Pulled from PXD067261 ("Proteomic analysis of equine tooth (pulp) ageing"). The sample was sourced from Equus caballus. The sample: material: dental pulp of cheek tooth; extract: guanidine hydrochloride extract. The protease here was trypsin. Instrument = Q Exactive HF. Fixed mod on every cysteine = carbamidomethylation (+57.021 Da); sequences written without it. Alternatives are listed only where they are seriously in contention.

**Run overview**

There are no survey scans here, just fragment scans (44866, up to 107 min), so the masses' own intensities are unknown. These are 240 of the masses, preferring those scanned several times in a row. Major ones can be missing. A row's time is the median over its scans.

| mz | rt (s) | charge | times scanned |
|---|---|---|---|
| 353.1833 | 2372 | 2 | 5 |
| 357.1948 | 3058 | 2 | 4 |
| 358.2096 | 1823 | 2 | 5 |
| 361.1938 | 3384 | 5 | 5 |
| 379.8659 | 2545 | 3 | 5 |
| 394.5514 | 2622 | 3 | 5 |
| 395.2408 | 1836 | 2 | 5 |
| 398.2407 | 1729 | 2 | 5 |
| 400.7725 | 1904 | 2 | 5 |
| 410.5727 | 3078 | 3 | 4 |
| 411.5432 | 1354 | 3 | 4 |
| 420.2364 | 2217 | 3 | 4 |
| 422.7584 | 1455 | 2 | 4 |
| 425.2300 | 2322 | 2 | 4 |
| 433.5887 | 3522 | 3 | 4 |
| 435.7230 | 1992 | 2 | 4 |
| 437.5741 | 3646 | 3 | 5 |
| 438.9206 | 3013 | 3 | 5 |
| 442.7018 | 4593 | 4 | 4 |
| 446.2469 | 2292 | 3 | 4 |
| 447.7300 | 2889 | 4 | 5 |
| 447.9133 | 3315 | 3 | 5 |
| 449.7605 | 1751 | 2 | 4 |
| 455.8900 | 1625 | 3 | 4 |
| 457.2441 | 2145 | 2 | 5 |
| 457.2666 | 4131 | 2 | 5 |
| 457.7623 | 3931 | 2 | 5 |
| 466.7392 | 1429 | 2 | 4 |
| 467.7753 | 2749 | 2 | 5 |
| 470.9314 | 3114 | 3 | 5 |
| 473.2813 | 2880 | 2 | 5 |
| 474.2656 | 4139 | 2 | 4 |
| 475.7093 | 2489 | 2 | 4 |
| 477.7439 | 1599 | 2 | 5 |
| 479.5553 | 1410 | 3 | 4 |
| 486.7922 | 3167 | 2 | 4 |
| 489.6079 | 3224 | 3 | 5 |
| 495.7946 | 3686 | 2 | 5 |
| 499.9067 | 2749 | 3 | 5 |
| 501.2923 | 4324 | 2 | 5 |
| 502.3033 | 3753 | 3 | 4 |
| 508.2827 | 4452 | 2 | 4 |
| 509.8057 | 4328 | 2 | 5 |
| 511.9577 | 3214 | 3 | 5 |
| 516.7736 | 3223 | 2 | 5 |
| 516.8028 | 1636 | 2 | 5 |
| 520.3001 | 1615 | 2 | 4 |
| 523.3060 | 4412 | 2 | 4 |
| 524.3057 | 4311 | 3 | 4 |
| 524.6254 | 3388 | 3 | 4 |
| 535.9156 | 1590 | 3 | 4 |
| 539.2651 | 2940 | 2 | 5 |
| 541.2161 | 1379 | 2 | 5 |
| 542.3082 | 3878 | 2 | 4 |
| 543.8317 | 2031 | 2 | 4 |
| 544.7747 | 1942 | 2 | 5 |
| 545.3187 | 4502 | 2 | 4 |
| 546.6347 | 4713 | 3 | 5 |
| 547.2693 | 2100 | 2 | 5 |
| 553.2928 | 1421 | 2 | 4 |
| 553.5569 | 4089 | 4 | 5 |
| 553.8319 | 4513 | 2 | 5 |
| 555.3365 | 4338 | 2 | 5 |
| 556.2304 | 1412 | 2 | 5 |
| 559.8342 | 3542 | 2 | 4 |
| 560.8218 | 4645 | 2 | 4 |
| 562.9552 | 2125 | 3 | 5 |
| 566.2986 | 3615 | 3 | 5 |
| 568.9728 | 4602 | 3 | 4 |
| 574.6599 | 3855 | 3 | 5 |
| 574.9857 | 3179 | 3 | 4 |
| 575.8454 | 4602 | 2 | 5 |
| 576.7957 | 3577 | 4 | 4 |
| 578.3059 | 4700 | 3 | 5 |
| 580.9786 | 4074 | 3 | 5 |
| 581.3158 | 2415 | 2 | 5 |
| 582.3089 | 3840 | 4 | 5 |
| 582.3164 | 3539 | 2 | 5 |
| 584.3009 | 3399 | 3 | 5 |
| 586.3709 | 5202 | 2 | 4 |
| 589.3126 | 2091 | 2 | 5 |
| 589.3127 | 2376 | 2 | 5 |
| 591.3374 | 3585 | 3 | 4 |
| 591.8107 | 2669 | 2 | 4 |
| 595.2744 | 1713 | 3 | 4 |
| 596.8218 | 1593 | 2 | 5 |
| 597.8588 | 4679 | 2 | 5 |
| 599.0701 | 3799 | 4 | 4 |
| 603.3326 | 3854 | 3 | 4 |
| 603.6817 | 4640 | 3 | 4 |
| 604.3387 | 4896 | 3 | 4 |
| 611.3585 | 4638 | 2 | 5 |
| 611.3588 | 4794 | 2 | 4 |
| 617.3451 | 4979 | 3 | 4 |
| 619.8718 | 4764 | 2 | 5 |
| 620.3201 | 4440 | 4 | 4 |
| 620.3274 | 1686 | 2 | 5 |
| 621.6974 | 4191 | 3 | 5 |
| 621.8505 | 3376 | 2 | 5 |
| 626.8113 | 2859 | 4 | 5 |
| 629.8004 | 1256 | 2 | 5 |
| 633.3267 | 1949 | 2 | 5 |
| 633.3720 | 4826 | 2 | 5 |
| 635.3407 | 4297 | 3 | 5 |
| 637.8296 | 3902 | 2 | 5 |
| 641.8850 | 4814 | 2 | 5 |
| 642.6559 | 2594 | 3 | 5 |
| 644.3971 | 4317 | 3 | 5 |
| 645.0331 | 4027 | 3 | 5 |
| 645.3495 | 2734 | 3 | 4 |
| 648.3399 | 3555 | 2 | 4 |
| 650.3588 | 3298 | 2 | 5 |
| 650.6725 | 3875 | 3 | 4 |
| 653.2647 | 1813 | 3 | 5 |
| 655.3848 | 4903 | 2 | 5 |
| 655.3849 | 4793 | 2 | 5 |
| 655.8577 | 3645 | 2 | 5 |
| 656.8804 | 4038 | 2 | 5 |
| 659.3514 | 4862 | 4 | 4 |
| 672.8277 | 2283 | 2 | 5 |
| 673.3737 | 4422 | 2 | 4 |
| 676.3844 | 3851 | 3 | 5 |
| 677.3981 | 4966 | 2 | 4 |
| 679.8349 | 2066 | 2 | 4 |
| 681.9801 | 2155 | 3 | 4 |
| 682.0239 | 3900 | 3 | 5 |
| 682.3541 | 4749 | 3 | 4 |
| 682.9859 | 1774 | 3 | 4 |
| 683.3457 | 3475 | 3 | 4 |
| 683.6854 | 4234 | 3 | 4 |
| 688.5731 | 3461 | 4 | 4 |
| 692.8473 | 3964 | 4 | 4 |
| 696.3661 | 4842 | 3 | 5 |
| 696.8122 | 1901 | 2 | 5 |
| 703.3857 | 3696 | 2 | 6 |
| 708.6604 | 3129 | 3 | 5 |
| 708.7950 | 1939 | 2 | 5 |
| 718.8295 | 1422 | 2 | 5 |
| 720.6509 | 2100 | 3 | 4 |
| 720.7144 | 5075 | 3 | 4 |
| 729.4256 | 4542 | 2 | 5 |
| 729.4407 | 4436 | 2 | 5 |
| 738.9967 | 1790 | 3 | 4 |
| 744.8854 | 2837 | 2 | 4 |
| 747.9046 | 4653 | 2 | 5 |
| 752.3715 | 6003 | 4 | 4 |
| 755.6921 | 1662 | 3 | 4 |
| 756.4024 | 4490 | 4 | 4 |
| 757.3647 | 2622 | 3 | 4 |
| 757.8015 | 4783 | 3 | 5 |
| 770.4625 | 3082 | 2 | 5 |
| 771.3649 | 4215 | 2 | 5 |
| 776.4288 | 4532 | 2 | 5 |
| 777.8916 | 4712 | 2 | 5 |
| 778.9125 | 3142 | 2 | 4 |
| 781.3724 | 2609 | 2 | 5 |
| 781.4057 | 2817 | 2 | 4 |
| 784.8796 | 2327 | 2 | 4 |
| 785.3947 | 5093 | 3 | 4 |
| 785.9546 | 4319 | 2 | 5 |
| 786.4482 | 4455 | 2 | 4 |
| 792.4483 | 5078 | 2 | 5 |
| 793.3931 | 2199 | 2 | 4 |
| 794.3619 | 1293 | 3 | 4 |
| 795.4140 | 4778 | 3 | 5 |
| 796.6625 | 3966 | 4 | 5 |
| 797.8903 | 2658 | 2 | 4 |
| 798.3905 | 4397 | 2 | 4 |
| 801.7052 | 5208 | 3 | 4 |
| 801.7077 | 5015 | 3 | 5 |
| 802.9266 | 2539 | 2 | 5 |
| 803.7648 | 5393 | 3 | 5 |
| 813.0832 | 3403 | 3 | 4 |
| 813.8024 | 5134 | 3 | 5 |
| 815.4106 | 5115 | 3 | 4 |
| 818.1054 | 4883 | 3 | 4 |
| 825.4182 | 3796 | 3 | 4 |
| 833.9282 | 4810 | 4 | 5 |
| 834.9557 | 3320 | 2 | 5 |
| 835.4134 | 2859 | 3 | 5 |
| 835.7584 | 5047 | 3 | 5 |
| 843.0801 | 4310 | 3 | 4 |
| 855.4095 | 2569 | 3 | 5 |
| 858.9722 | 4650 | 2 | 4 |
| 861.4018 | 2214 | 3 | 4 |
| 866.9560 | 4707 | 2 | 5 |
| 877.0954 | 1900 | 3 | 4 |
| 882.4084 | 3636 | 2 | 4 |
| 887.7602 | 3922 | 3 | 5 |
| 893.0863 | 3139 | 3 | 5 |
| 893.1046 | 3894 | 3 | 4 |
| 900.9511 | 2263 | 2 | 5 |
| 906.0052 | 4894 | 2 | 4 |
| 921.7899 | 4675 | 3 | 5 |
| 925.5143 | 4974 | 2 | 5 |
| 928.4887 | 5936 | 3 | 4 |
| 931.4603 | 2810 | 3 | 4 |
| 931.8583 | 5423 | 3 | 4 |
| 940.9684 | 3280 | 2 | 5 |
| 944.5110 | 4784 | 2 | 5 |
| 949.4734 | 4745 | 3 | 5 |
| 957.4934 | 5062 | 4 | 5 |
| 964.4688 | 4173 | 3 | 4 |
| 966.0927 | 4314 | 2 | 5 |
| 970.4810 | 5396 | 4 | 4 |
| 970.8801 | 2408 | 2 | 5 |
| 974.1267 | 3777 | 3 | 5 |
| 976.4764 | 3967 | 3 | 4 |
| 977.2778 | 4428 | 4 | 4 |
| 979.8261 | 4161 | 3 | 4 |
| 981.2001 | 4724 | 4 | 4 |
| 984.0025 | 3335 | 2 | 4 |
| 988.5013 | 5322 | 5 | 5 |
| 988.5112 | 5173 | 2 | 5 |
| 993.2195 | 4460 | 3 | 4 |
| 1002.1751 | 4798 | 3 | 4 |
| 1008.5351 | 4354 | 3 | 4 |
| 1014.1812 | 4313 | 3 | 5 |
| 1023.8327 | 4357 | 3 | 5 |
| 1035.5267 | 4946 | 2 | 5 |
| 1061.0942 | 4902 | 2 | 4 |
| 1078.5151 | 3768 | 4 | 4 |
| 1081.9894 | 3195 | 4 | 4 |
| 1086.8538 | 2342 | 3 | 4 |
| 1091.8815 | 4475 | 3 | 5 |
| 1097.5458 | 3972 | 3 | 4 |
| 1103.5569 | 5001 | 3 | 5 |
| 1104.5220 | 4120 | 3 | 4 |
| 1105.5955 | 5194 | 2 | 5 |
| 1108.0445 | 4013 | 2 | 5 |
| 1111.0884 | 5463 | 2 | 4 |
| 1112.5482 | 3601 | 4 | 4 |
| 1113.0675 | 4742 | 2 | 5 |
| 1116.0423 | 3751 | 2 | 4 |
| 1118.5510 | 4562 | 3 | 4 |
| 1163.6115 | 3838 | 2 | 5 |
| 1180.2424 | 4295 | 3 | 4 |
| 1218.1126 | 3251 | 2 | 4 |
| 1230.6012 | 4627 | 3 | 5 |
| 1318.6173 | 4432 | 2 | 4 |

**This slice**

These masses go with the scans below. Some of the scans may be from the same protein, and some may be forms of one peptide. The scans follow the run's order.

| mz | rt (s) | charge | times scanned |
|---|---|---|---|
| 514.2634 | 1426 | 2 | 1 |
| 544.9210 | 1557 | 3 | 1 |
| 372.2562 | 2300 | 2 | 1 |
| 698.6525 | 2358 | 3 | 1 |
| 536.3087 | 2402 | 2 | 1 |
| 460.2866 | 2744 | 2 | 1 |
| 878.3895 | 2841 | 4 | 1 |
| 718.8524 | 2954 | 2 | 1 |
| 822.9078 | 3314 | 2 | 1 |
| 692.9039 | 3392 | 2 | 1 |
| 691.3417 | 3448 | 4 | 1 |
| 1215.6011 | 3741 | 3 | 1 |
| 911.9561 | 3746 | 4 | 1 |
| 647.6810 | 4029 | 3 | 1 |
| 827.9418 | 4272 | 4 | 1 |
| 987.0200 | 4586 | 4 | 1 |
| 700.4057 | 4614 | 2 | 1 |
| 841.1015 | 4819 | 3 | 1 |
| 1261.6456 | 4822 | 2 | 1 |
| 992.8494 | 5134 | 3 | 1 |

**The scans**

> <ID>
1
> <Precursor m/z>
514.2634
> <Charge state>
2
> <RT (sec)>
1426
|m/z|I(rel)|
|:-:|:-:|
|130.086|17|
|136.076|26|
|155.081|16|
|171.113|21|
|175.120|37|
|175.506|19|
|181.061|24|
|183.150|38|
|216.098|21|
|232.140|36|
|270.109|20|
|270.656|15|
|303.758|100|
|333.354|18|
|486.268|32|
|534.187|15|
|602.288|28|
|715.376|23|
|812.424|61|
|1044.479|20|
Fragment annotation:
175.120  y1
232.140  y2
602.288  y6
715.376  y7
812.424  y8
216.098  b2
270.109  PDG internal
Possible identities:
- SQPLASPDGR, 99%
From: Utrophin (UTRN, A0A9L0R0C1)

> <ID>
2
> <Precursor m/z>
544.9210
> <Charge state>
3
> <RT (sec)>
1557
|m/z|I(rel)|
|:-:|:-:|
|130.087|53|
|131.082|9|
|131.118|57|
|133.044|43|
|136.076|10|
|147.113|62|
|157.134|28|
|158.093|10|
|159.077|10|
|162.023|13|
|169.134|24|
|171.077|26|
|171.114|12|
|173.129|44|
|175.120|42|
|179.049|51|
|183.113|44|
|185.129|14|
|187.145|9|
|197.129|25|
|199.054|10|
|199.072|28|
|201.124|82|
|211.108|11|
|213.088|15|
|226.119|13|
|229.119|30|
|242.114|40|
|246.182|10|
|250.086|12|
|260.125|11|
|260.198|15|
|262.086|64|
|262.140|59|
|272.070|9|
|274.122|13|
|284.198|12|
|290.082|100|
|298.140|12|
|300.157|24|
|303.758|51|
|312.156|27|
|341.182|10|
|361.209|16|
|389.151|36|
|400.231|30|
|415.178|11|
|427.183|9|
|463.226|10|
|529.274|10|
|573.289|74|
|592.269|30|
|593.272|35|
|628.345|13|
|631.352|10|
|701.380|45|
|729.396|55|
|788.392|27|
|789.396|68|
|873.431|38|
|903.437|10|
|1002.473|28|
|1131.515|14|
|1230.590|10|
Fragment annotation:
147.113  y1
262.140  y2
361.209  y3
573.289  y5
701.380  y6
873.431  y8
1002.473  y9
1131.515  y10
1230.590  y11
274.122  b2
130.087  y1-NH3
312.156  PDV internal
341.182  DKP internal
389.151  CEV internal
427.183  PDVD internal
133.044  C(cam) immonium
Possible identities:
- ICEVEEGDKPDVDK, 99%
From: Retinaldehyde dehydrogenase 3 (ALDH1A3, A0A9L0SS01)

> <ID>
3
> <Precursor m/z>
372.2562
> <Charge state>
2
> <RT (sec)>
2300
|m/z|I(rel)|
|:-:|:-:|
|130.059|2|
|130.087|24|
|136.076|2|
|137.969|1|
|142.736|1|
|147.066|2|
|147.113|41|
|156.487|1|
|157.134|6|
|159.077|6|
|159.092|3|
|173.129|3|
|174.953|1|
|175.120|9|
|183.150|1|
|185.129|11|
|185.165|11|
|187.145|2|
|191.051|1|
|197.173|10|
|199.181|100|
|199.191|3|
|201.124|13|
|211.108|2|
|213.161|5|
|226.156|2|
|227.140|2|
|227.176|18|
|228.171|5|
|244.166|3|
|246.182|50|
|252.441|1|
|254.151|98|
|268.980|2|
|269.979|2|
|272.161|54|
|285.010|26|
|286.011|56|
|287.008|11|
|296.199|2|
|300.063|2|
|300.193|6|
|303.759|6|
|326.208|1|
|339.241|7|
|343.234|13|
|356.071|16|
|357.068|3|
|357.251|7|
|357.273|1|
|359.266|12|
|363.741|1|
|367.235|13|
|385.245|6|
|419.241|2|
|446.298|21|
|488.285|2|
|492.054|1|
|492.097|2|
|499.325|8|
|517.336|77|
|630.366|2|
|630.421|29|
Fragment annotation:
147.113  y1
246.182  y2
359.266  y3
446.298  y4
517.336  y5
630.421  y6
227.176  b2
385.245  b4
130.087  y1-NH3
228.171  y2-H2O
499.325  y5-H2O
367.235  b4-H2O
199.181  a2
357.251  a4
363.741  parent-NH3^2
157.134  LA-CO internal
159.077  AS internal
173.129  SL-CO internal
185.129  LA internal
185.165  LV-CO internal
201.124  SL internal
213.161  LV internal
254.151  LAS-H2O internal
272.161  LAS internal
300.193  SLV internal
Possible identities:
- LLASLVK, 99%
From: Transcription intermediary factor 1-beta (TRIM28, A0A3Q2I129)

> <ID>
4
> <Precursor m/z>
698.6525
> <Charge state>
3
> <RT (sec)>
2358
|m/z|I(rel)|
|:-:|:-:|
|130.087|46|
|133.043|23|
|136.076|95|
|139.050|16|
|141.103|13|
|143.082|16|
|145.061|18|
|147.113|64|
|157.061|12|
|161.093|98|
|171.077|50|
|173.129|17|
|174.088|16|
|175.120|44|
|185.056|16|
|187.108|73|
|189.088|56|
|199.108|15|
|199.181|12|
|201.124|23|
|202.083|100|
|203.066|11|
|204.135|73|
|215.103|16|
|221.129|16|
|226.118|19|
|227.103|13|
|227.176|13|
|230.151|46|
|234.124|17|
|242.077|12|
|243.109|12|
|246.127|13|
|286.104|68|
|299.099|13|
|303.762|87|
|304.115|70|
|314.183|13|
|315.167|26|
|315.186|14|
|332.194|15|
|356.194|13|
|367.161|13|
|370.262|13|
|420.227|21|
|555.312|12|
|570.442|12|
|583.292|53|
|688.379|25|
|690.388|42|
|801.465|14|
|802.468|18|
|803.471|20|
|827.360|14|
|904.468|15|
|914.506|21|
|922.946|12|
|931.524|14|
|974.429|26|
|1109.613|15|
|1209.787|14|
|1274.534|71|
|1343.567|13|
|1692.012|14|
Fragment annotation:
147.113  y1
420.227  y3
583.292  y4
827.360  y6
974.429  y7
1274.534  y10
189.088  b2
304.115  b3
130.087  y1-NH3
171.077  b2-H2O
286.104  b3-H2O
161.093  a2
133.043  C(cam) immonium
136.076  Y immonium
Possible identities:
- TSDVTSTKGNEFEDYCLK, 90%
From: Probable ATP-dependent RNA helicase DDX6 (DDX6, F7CXI1)

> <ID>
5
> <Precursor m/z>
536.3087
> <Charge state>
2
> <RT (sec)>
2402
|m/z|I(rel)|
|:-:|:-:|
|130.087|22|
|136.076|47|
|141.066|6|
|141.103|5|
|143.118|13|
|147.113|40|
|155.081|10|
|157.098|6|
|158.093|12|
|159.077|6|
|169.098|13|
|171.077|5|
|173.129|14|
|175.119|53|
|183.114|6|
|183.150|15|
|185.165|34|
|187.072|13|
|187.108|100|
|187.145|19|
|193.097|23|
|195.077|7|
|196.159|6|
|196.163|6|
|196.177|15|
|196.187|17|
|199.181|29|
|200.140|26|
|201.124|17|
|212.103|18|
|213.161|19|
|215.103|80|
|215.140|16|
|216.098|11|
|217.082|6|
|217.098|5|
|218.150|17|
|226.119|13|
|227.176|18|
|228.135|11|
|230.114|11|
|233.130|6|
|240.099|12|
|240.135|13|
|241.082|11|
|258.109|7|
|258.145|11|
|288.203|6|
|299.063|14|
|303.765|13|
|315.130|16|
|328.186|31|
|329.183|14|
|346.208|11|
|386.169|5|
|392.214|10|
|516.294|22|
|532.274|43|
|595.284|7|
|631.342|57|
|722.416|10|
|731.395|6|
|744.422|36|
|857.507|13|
Fragment annotation:
147.113  y1
218.150  y2
346.208  y3
532.274  y5
631.342  y6
744.422  y7
857.507  y8
215.103  b2
328.186  b3
130.087  y1-NH3
200.140  y2-H2O
201.124  y2-NH3
329.183  y3-NH3
187.108  a2
157.098  VG internal
159.077  GE-CO internal
185.165  VI-CO internal
187.072  GE internal
199.181  IL-CO internal
213.161  VI internal
227.176  IL internal
230.114  EQ-CO internal
240.099  EQ-H2O internal
258.109  EQ internal
315.130  GEQ internal
386.169  GEQA internal
Possible identities:
- DVILVGEQAK, 99%
From: Guanylate cyclase soluble subunit alpha-2 (GUCY1A2, F6SLT6)

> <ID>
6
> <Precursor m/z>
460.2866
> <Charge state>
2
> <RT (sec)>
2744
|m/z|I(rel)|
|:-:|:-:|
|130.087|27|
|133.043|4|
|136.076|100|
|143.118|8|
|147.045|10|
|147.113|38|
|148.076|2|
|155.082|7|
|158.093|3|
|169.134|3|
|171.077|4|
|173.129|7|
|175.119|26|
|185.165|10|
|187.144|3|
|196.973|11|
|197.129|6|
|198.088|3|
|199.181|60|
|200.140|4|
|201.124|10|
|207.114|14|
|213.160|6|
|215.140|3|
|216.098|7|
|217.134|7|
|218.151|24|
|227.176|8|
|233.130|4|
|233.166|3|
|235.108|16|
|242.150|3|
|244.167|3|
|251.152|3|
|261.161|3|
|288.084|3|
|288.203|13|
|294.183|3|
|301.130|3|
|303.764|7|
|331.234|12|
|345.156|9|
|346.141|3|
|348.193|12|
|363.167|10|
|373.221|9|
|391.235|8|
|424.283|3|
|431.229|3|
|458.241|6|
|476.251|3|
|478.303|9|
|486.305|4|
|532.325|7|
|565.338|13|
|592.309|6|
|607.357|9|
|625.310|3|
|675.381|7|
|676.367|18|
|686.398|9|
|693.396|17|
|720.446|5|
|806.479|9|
Fragment annotation:
147.113  y1
218.151  y2
331.234  y3
478.303  y4
565.338  y5
693.396  y6
806.479  y7
227.176  b2
130.087  y1-NH3
200.140  y2-H2O
201.124  y2-NH3
675.381  y6-H2O
676.367  y6-NH3
199.181  a2
345.156  QSF-H2O internal
348.193  SFL internal
363.167  QSF internal
476.251  LQSF internal
Possible identities:
- LLQSFLAK, 99%
From: Acyl-CoA thioesterase 9 (ACOT9, A0A9L0S5Q0)

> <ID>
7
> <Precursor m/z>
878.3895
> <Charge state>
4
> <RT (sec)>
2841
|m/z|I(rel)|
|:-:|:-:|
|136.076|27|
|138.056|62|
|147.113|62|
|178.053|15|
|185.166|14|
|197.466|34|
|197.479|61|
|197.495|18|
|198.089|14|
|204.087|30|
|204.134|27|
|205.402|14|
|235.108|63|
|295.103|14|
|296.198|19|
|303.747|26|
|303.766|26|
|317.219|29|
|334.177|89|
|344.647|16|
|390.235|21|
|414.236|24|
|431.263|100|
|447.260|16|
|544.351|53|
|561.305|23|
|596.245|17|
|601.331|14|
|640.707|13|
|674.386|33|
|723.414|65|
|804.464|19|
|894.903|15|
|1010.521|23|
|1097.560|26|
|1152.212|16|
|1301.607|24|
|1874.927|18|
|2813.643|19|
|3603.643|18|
Fragment annotation:
147.113  y1
390.235  y4
723.414  y7
1010.521  y10
1097.560  y11
136.076  Y immonium
Possible identities:
- QGSGSSQPMEVHEGYGFGSDDPYSSAEPHVSGVK at M+1, 60%
From: Transcription intermediary factor 1-beta (TRIM28, A0A3Q2I129), if the peptide is right

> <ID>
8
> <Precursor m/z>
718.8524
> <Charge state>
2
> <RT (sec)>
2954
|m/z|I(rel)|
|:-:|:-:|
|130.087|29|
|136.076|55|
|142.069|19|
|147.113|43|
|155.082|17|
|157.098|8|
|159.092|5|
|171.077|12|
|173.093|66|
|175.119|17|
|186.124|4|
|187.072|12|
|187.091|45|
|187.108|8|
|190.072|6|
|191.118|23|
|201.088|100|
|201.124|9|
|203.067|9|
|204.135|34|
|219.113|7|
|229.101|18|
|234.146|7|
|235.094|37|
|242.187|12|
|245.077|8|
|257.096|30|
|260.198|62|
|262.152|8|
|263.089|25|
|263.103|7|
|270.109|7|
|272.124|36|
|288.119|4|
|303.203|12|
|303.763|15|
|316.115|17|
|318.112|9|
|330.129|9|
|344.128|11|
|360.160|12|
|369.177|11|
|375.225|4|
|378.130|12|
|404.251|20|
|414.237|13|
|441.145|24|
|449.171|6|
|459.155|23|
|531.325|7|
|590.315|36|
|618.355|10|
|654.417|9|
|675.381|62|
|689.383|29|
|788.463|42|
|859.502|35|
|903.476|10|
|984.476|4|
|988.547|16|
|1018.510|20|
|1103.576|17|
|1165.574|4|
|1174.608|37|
Fragment annotation:
175.119  y1
262.152  y2
531.325  y5
618.355  y6
675.381  y7
788.463  y8
859.502  y9
988.547  y10
1103.576  y11
1174.608  y12
263.089  b2
245.077  b2-H2O
316.115  b3-H2O
235.094  a2
318.112  MAD internal
Possible identities:
- MMADEALGSGLVSR, 99%
From: Delta(3,5)-Delta(2,4)-dienoyl-CoA isomerase, mitochondrial (ECH1, F6S8M6)

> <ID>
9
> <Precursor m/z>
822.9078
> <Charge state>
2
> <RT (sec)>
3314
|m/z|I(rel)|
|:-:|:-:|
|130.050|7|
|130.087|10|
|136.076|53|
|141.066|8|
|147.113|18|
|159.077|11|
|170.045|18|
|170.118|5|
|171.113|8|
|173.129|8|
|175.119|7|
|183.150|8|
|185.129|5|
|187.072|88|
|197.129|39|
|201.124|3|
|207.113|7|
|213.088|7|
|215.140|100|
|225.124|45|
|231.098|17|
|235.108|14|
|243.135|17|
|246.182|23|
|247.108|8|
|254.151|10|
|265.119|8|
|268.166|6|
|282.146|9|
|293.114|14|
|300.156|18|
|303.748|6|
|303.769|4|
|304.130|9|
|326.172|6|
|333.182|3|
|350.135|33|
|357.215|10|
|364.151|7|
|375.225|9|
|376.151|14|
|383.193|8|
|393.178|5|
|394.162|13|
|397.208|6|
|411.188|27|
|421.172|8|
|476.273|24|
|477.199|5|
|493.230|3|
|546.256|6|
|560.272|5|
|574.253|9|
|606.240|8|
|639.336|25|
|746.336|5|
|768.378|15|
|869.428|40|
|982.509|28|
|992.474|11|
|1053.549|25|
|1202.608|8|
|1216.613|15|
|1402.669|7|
Fragment annotation:
147.113  y1
246.182  y2
375.225  y3
476.273  y4
639.336  y5
768.378  y6
869.428  y7
982.509  y8
1053.549  y9
1216.613  y10
1402.669  y12
243.135  b2
300.156  b3
130.087  y1-NH3
357.215  y3-H2O
225.124  b2-H2O
282.146  b3-H2O
411.188  b4-H2O
574.253  b5-H2O
215.140  a2
159.077  GE-CO internal
171.113  LG internal
185.129  AL internal
187.072  GE internal
207.113  YA-CO internal
213.088  TE-H2O internal
231.098  TE internal
235.108  YA internal
247.108  YT-H2O internal
265.119  YT internal
293.114  EY internal
350.135  GEY internal
364.151  EYA internal
376.151  TEY-H2O internal
394.162  TEY internal
421.172  GEYA internal
493.230  YTEV internal
136.076  Y immonium
Possible identities:
- ELGEYALTEYTEVK, 99%
From: Retinaldehyde dehydrogenase 3 (ALDH1A3, A0A9L0SS01)

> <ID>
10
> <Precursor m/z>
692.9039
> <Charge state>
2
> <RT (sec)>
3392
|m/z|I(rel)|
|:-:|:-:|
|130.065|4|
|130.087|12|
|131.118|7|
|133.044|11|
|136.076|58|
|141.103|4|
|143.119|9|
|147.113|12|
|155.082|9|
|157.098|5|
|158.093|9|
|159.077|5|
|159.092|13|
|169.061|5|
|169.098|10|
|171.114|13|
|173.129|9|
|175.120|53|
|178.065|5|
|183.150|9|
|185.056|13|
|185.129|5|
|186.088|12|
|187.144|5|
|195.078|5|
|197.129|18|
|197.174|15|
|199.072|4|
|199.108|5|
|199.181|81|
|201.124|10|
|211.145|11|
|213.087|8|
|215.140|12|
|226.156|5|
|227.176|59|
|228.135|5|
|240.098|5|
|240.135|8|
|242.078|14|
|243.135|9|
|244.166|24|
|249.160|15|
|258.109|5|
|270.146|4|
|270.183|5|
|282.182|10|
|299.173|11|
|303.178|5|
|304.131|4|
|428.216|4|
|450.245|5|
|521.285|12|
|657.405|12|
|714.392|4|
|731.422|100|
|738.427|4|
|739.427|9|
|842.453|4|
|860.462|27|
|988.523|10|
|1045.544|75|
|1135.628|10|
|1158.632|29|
Fragment annotation:
175.120  y1
303.178  y2
450.245  y3
521.285  y4
731.422  y6
860.462  y7
988.523  y8
1045.544  y9
1158.632  y10
227.176  b2
158.093  y1-NH3
714.392  y6-NH3
842.453  y7-H2O
199.181  a2
143.119  IG-CO internal
171.114  IG internal
183.150  PL-CO internal
185.129  LA internal
186.088  GQ internal
211.145  PL internal
240.098  QE-H2O internal
258.109  QE internal
282.182  PLA internal
299.173  IGQ internal
428.216  IGQE internal
Possible identities:
- LLIGQEPLAFQR, 99%
From: Utrophin (UTRN, A0A9L0R0C1)

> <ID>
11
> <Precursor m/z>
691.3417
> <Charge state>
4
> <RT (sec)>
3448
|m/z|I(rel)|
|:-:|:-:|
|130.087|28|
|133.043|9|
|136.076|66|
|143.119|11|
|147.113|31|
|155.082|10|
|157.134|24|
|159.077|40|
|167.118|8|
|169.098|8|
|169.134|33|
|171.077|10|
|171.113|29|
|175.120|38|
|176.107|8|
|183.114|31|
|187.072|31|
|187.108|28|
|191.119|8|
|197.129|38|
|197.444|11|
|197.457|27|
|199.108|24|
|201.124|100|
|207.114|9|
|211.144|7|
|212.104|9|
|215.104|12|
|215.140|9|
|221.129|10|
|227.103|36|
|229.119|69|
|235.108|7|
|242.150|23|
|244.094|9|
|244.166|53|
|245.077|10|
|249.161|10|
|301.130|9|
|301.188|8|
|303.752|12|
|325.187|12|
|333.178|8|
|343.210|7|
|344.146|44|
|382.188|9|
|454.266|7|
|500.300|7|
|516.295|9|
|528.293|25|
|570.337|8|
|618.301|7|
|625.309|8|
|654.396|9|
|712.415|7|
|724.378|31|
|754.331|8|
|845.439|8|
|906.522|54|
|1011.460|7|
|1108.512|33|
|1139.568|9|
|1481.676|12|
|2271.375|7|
Fragment annotation:
147.113  y1
333.178  y3
754.331  y6
1011.460  y8
1108.512  y9
1481.676  y12
229.119  b2
130.087  y1-NH3
201.124  a2
325.187  PVQ internal
344.146  DLD internal
625.309  PVQHY internal
724.378  PVQHYV internal
136.076  Y immonium
Possible identities:
- LDLDVPVQHYVPEFPEKEYEGEK at M+2, 65%
- LDLDVPVQ[Deamidated]HYVPEFPEKEYEGEK at M+1, 20%
From: Serine beta-lactamase-like protein LACTB, mitochondrial (TPM1, A0A5F5PL31)

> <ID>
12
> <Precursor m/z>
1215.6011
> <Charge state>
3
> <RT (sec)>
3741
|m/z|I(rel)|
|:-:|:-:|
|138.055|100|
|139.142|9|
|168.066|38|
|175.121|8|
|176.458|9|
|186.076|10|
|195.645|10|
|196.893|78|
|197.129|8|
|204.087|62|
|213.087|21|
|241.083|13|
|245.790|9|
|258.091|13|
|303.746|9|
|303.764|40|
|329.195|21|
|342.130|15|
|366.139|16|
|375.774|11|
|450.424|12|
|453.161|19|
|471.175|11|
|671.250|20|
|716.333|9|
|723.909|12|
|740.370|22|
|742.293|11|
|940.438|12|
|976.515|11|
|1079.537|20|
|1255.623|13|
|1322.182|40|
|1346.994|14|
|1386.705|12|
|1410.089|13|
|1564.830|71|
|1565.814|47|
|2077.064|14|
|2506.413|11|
Fragment annotation:
175.121  y1
329.195  y3
740.370  y8
940.438  y10
1255.623  y13
1564.830  y16
2077.064  y21
1322.182  y27^2
241.083  b2-H2O
471.175  b4-H2O
671.250  b6-H2O
742.293  b7-H2O
Possible identities:
- EEETEAAIGAPPAATEGPETKPVLMALAEGPGAEGPR at M+1, 60%
From: Transcription intermediary factor 1-beta (TRIM28, A0A3Q2I129), if the peptide is right

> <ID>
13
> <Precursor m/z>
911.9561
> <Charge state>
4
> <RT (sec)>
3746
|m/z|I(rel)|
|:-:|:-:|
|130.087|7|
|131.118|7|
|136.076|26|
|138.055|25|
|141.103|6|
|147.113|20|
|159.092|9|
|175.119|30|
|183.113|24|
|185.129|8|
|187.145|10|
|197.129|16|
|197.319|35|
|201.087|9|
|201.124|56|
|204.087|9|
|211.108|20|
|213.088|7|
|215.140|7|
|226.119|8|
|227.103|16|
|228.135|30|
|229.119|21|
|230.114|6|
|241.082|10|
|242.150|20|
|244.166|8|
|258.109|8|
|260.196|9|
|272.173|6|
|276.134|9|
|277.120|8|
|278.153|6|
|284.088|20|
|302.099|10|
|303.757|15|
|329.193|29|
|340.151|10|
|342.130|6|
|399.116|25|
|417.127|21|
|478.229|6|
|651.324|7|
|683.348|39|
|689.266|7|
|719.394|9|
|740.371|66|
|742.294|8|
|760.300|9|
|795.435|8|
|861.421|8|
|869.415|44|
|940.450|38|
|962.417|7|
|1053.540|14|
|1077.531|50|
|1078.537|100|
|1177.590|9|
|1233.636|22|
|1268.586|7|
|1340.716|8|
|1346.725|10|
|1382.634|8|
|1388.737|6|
Fragment annotation:
175.119  y1
272.173  y2
329.193  y3
683.348  y7
740.371  y8
869.415  y9
940.450  y10
1053.540  y11
689.266  b6
760.300  b7
241.082  b2-H2O
742.294  b7-H2O
226.119  GAP internal
242.150  AIG internal
258.109  AEG internal
Possible identities:
- EEETEAAIGAPPAATEGPETKPVLMALAEGPGAEGPR at M+1, 90%
From: Transcription intermediary factor 1-beta (TRIM28, A0A3Q2I129)

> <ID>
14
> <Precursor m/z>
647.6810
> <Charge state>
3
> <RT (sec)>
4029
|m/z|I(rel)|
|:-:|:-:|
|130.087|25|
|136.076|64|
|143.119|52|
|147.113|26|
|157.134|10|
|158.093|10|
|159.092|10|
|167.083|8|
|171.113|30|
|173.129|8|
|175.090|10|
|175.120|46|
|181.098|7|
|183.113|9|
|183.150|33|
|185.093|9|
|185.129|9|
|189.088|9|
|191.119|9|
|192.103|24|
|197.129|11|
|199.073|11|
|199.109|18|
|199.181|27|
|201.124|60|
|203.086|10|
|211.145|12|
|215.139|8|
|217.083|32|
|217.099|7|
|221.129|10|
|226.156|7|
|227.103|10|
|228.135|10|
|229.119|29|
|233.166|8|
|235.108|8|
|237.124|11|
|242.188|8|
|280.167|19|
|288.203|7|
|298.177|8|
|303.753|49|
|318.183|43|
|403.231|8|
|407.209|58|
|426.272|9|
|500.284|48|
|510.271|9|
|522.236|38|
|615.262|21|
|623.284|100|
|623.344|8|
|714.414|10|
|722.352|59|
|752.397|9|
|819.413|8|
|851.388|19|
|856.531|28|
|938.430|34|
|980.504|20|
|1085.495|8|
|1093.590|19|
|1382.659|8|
Fragment annotation:
175.120  y1
407.209  y3
522.236  y4
623.284  y5
722.352  y6
851.388  y7
938.430  y8
1085.495  y9
1382.659  y12
171.113  b2
318.183  b3
856.531  b8
158.093  y1-NH3
143.119  a2
280.167  PTV-H2O internal
298.177  PTV internal
426.272  KPTV internal
Possible identities:
- GLFIKPTVFSEVTDTMR, 99%
From: Retinaldehyde dehydrogenase 3 (ALDH1A3, A0A9L0SS01)

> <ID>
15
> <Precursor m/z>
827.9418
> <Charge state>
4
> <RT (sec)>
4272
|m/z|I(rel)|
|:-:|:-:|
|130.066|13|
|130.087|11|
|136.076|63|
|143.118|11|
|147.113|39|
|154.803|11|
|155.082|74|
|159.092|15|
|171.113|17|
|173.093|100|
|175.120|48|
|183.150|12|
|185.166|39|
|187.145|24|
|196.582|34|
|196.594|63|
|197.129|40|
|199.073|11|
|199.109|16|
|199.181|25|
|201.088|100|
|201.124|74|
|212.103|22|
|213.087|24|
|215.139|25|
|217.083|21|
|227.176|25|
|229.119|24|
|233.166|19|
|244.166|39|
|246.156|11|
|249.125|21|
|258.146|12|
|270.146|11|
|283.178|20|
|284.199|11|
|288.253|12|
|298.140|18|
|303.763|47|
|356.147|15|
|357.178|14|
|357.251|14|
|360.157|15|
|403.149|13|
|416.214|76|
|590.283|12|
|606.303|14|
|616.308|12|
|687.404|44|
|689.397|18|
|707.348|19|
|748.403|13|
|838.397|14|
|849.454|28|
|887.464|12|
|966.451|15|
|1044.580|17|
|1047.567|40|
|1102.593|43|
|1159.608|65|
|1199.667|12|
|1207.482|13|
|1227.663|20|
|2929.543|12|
Fragment annotation:
147.113  y1
416.214  y4
748.403  y7
849.454  y8
1102.593  y11
1159.608  y12
201.088  b2
887.464  b8
130.087  y1-NH3
173.093  a2
212.103  GPG internal
258.146  GVT internal
283.178  KPG internal
284.199  ILG internal
Possible identities:
- AEETFLPVILGHEGAGIVESVGPGVTGFKPGDK at M+1, 90%
From: Enoyl reductase (ER) domain-containing protein (LOC111772842, A0A3Q2HYX3)

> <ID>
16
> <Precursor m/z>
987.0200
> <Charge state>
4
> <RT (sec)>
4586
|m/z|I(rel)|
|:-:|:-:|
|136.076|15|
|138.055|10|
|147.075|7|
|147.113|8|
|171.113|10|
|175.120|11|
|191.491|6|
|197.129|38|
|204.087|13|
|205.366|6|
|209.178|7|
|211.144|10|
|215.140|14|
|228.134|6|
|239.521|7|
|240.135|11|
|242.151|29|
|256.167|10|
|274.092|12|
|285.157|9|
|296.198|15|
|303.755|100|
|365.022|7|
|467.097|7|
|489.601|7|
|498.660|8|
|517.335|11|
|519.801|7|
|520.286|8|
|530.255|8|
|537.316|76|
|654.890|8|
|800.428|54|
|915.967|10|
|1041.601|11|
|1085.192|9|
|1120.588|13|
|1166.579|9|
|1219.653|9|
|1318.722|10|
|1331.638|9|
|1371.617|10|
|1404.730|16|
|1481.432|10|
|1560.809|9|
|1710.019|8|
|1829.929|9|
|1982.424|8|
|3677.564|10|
Fragment annotation: no assignments
Possible identities: none found

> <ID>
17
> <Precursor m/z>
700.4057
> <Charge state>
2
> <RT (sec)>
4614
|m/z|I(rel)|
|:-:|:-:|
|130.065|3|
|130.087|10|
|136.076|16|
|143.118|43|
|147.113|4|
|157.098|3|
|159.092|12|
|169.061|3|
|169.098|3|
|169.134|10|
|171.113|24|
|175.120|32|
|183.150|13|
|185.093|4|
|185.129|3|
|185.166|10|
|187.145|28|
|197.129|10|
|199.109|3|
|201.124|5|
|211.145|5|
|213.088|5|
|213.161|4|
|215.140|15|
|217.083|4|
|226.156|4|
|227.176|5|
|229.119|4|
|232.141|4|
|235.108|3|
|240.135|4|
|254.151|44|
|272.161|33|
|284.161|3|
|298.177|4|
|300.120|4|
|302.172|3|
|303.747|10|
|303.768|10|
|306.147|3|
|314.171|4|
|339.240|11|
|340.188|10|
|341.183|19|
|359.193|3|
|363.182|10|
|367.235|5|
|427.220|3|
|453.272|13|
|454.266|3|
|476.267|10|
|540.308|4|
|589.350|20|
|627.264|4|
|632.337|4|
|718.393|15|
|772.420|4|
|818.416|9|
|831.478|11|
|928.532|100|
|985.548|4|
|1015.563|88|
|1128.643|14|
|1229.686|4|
Fragment annotation:
175.120  y1
232.141  y2
363.182  y3
476.267  y4
589.350  y5
718.393  y6
831.478  y7
928.532  y8
1015.563  y9
1128.643  y10
1229.686  y11
171.113  b2
272.161  b3
254.151  b3-H2O
367.235  b4-H2O
454.266  b5-H2O
143.118  a2
157.098  SP-CO internal
183.150  PL-CO internal
185.093  SP internal
187.145  LT-CO internal
197.129  LT-H2O internal
201.124  IS internal
211.145  PL internal
215.140  LT internal
227.176  LI internal
284.161  TIS-H2O internal
298.177  ISP internal
302.172  TIS internal
340.188  PLE internal
427.220  SPLE internal
453.272  PLEL internal
Possible identities:
- GLTISPLELIMGR, 99%
From: Enoyl reductase (ER) domain-containing protein (LOC111772842, A0A3Q2HYX3)

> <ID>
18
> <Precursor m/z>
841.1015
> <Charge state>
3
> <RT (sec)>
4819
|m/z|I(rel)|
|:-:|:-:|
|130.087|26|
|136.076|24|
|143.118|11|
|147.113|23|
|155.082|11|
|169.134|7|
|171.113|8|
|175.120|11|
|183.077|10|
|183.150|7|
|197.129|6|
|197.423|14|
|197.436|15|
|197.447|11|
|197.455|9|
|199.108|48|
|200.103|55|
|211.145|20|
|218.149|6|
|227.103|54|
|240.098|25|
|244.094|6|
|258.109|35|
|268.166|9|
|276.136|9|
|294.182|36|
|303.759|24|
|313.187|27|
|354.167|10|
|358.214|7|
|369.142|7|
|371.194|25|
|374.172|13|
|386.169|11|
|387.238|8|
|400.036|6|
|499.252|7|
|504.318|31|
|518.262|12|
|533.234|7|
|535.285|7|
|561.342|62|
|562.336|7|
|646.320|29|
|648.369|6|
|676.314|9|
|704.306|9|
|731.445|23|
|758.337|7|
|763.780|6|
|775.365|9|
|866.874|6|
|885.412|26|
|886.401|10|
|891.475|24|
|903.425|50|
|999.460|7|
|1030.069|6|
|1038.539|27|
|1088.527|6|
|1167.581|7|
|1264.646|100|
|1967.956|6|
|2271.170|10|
Fragment annotation:
147.113  y1
294.182  y2
504.318  y4
561.342  y5
731.445  y7
891.475  y8
1038.539  y9
1167.581  y10
1264.646  y11
258.109  b2
371.194  b3
518.262  b4
646.320  b5
775.365  b6
903.425  b7
130.087  y1-NH3
240.098  b2-H2O
354.167  b3-NH3
758.337  b6-NH3
885.412  b7-H2O
886.401  b7-NH3
143.118  AV-CO internal
155.082  GP internal
169.134  VP-CO internal
171.113  AV internal
183.150  PL-CO internal
197.129  VP internal
199.108  PE-CO internal
211.145  PL internal
227.103  PE internal
268.166  AVP internal
276.136  FQ internal
313.187  QLA internal
358.214  PLF internal
374.172  PEF internal
386.169  QEQ internal
499.252  QEQL internal
533.234  FQEQ internal
704.306  PEFCGL internal
Possible identities:
- QEIFQEQLAAVPEFCGLGPLFK, 99%
From: Coatomer subunit gamma (COPG1, F7CY72)

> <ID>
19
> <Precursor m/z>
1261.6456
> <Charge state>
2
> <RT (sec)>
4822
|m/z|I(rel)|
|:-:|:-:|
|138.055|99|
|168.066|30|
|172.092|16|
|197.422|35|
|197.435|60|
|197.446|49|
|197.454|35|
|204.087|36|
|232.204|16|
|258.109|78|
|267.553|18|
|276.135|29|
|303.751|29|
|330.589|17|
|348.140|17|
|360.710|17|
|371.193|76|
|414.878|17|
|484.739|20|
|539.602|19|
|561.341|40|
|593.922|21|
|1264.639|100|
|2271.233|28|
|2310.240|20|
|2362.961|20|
Fragment annotation:
561.341  y5
1264.639  y11
258.109  b2
371.193  b3
Possible identities:
- QEIFQEQLAAVPEFCGLGPLFK at M+1, 50%
- QEIFQEQ[Deamidated]LAAVPEFCGLGPLFK, 5%
From: Coatomer subunit gamma (COPG1, F7CY72), if the peptide is right

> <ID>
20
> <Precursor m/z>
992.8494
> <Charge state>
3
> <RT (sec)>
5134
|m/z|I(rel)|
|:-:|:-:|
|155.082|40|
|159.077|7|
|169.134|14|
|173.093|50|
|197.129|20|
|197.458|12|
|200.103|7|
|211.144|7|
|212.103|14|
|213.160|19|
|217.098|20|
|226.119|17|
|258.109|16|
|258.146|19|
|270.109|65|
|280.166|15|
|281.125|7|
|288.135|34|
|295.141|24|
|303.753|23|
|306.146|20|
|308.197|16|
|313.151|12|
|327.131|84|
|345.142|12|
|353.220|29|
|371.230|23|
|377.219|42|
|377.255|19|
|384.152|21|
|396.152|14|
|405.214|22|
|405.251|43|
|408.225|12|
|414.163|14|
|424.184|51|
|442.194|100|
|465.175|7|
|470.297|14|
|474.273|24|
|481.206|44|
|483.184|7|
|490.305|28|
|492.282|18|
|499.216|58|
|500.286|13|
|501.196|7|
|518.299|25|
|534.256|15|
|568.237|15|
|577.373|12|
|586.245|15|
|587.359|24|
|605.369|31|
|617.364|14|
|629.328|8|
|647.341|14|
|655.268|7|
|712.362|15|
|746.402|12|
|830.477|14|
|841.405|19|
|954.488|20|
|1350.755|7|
Fragment annotation:
173.093  y2
345.142  y4
442.194  y5
499.216  y6
586.245  y7
306.146  b3
405.214  b4
518.299  b5
617.364  b6
155.082  y2-H2O
270.109  y3-H2O
327.131  y4-H2O
424.184  y5-H2O
481.206  y6-H2O
568.237  y7-H2O
655.268  y8-H2O
217.098  b2-H2O
288.135  b3-H2O
500.286  b5-H2O
377.219  a4
490.305  a5
159.077  SA internal
200.103  AQ internal
211.144  PL internal
212.103  GPG internal
213.160  VL internal
226.119  PGA internal
258.109  QE internal
258.146  SAV internal
308.197  PPL internal
313.151  PGAS internal
371.230  SAVL internal
405.251  PPPL internal
492.282  PPPLS internal
605.369  PPPLSL internal
Possible identities:
- FSAVLVEPPPLSLPGASLSAQELSSGPGDGP, 90%
From: Transcription intermediary factor 1-beta (TRIM28, A0A3Q2I129)

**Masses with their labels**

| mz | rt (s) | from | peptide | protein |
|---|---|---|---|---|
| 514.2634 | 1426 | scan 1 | SQPLASPDGR | UTRN |
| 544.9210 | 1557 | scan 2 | ICEVEEGDKPDVDK | ALDH1A3 |
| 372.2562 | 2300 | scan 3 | LLASLVK | TRIM28 |
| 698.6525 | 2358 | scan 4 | TSDVTSTKGNEFEDYCLK | DDX6 |
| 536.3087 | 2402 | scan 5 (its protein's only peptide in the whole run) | DVILVGEQAK | GUCY1A2 (rests on one peptide) |
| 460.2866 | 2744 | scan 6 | LLQSFLAK | ACOT9 |
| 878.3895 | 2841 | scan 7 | QGSGSSQPMEVHEGYGFGSDDPYSSAEPHVSGVK at M+1 (uncertain) | TRIM28, if the peptide is right |
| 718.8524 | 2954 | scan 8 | MMADEALGSGLVSR | ECH1 |
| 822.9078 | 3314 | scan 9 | ELGEYALTEYTEVK | ALDH1A3 |
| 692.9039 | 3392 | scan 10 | LLIGQEPLAFQR | UTRN |
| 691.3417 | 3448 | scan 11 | LDLDVPVQHYVPEFPEKEYEGEK at M+2 (uncertain) | TPM1 |
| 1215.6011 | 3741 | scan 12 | EEETEAAIGAPPAATEGPETKPVLMALAEGPGAEGPR at M+1 (uncertain) | TRIM28, if the peptide is right |
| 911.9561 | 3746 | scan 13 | EEETEAAIGAPPAATEGPETKPVLMALAEGPGAEGPR at M+1 | TRIM28 |
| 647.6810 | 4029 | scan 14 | GLFIKPTVFSEVTDTMR | ALDH1A3 |
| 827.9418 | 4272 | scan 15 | AEETFLPVILGHEGAGIVESVGPGVTGFKPGDK at M+1 | Enoyl reductase (ER) domain-containing protein (A0A3Q2HYX3) |
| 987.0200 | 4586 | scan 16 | unknown | - |
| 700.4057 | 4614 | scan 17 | GLTISPLELIMGR | Enoyl reductase (ER) domain-containing protein (A0A3Q2HYX3) |
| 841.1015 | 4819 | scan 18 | QEIFQEQLAAVPEFCGLGPLFK | COPG1 |
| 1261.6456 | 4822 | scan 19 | QEIFQEQLAAVPEFCGLGPLFK at M+1 (uncertain) | COPG1, if the peptide is right |
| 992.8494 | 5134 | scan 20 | FSAVLVEPPPLSLPGASLSAQELSSGPGDGP | TRIM28 |

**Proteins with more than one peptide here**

- Scans 1 and 10: 2 peptides of Utrophin (UTRN, A0A9L0R0C1). These scans cover residues 1402-1411 and 1751-1762 of its 3453 residues.
- Scans 2, 9 and 14: 3 peptides of Retinaldehyde dehydrogenase 3 (ALDH1A3, A0A9L0SS01). These scans cover residues 133-146, 463-479 and 561-574 of its 585 residues.
- Scans 3, 13 and 20: 3 peptides of Transcription intermediary factor 1-beta (TRIM28, A0A3Q2I129). These scans cover residues 255-261, 554-590 and 804-834 of its 834 residues. Scans 7 and 12 may belong here too.
- Scans 15 and 17: 2 peptides of Enoyl reductase (ER) domain-containing protein (LOC111772842, A0A3Q2HYX3). These scans cover residues 58-90 and 306-318 of its 380 residues.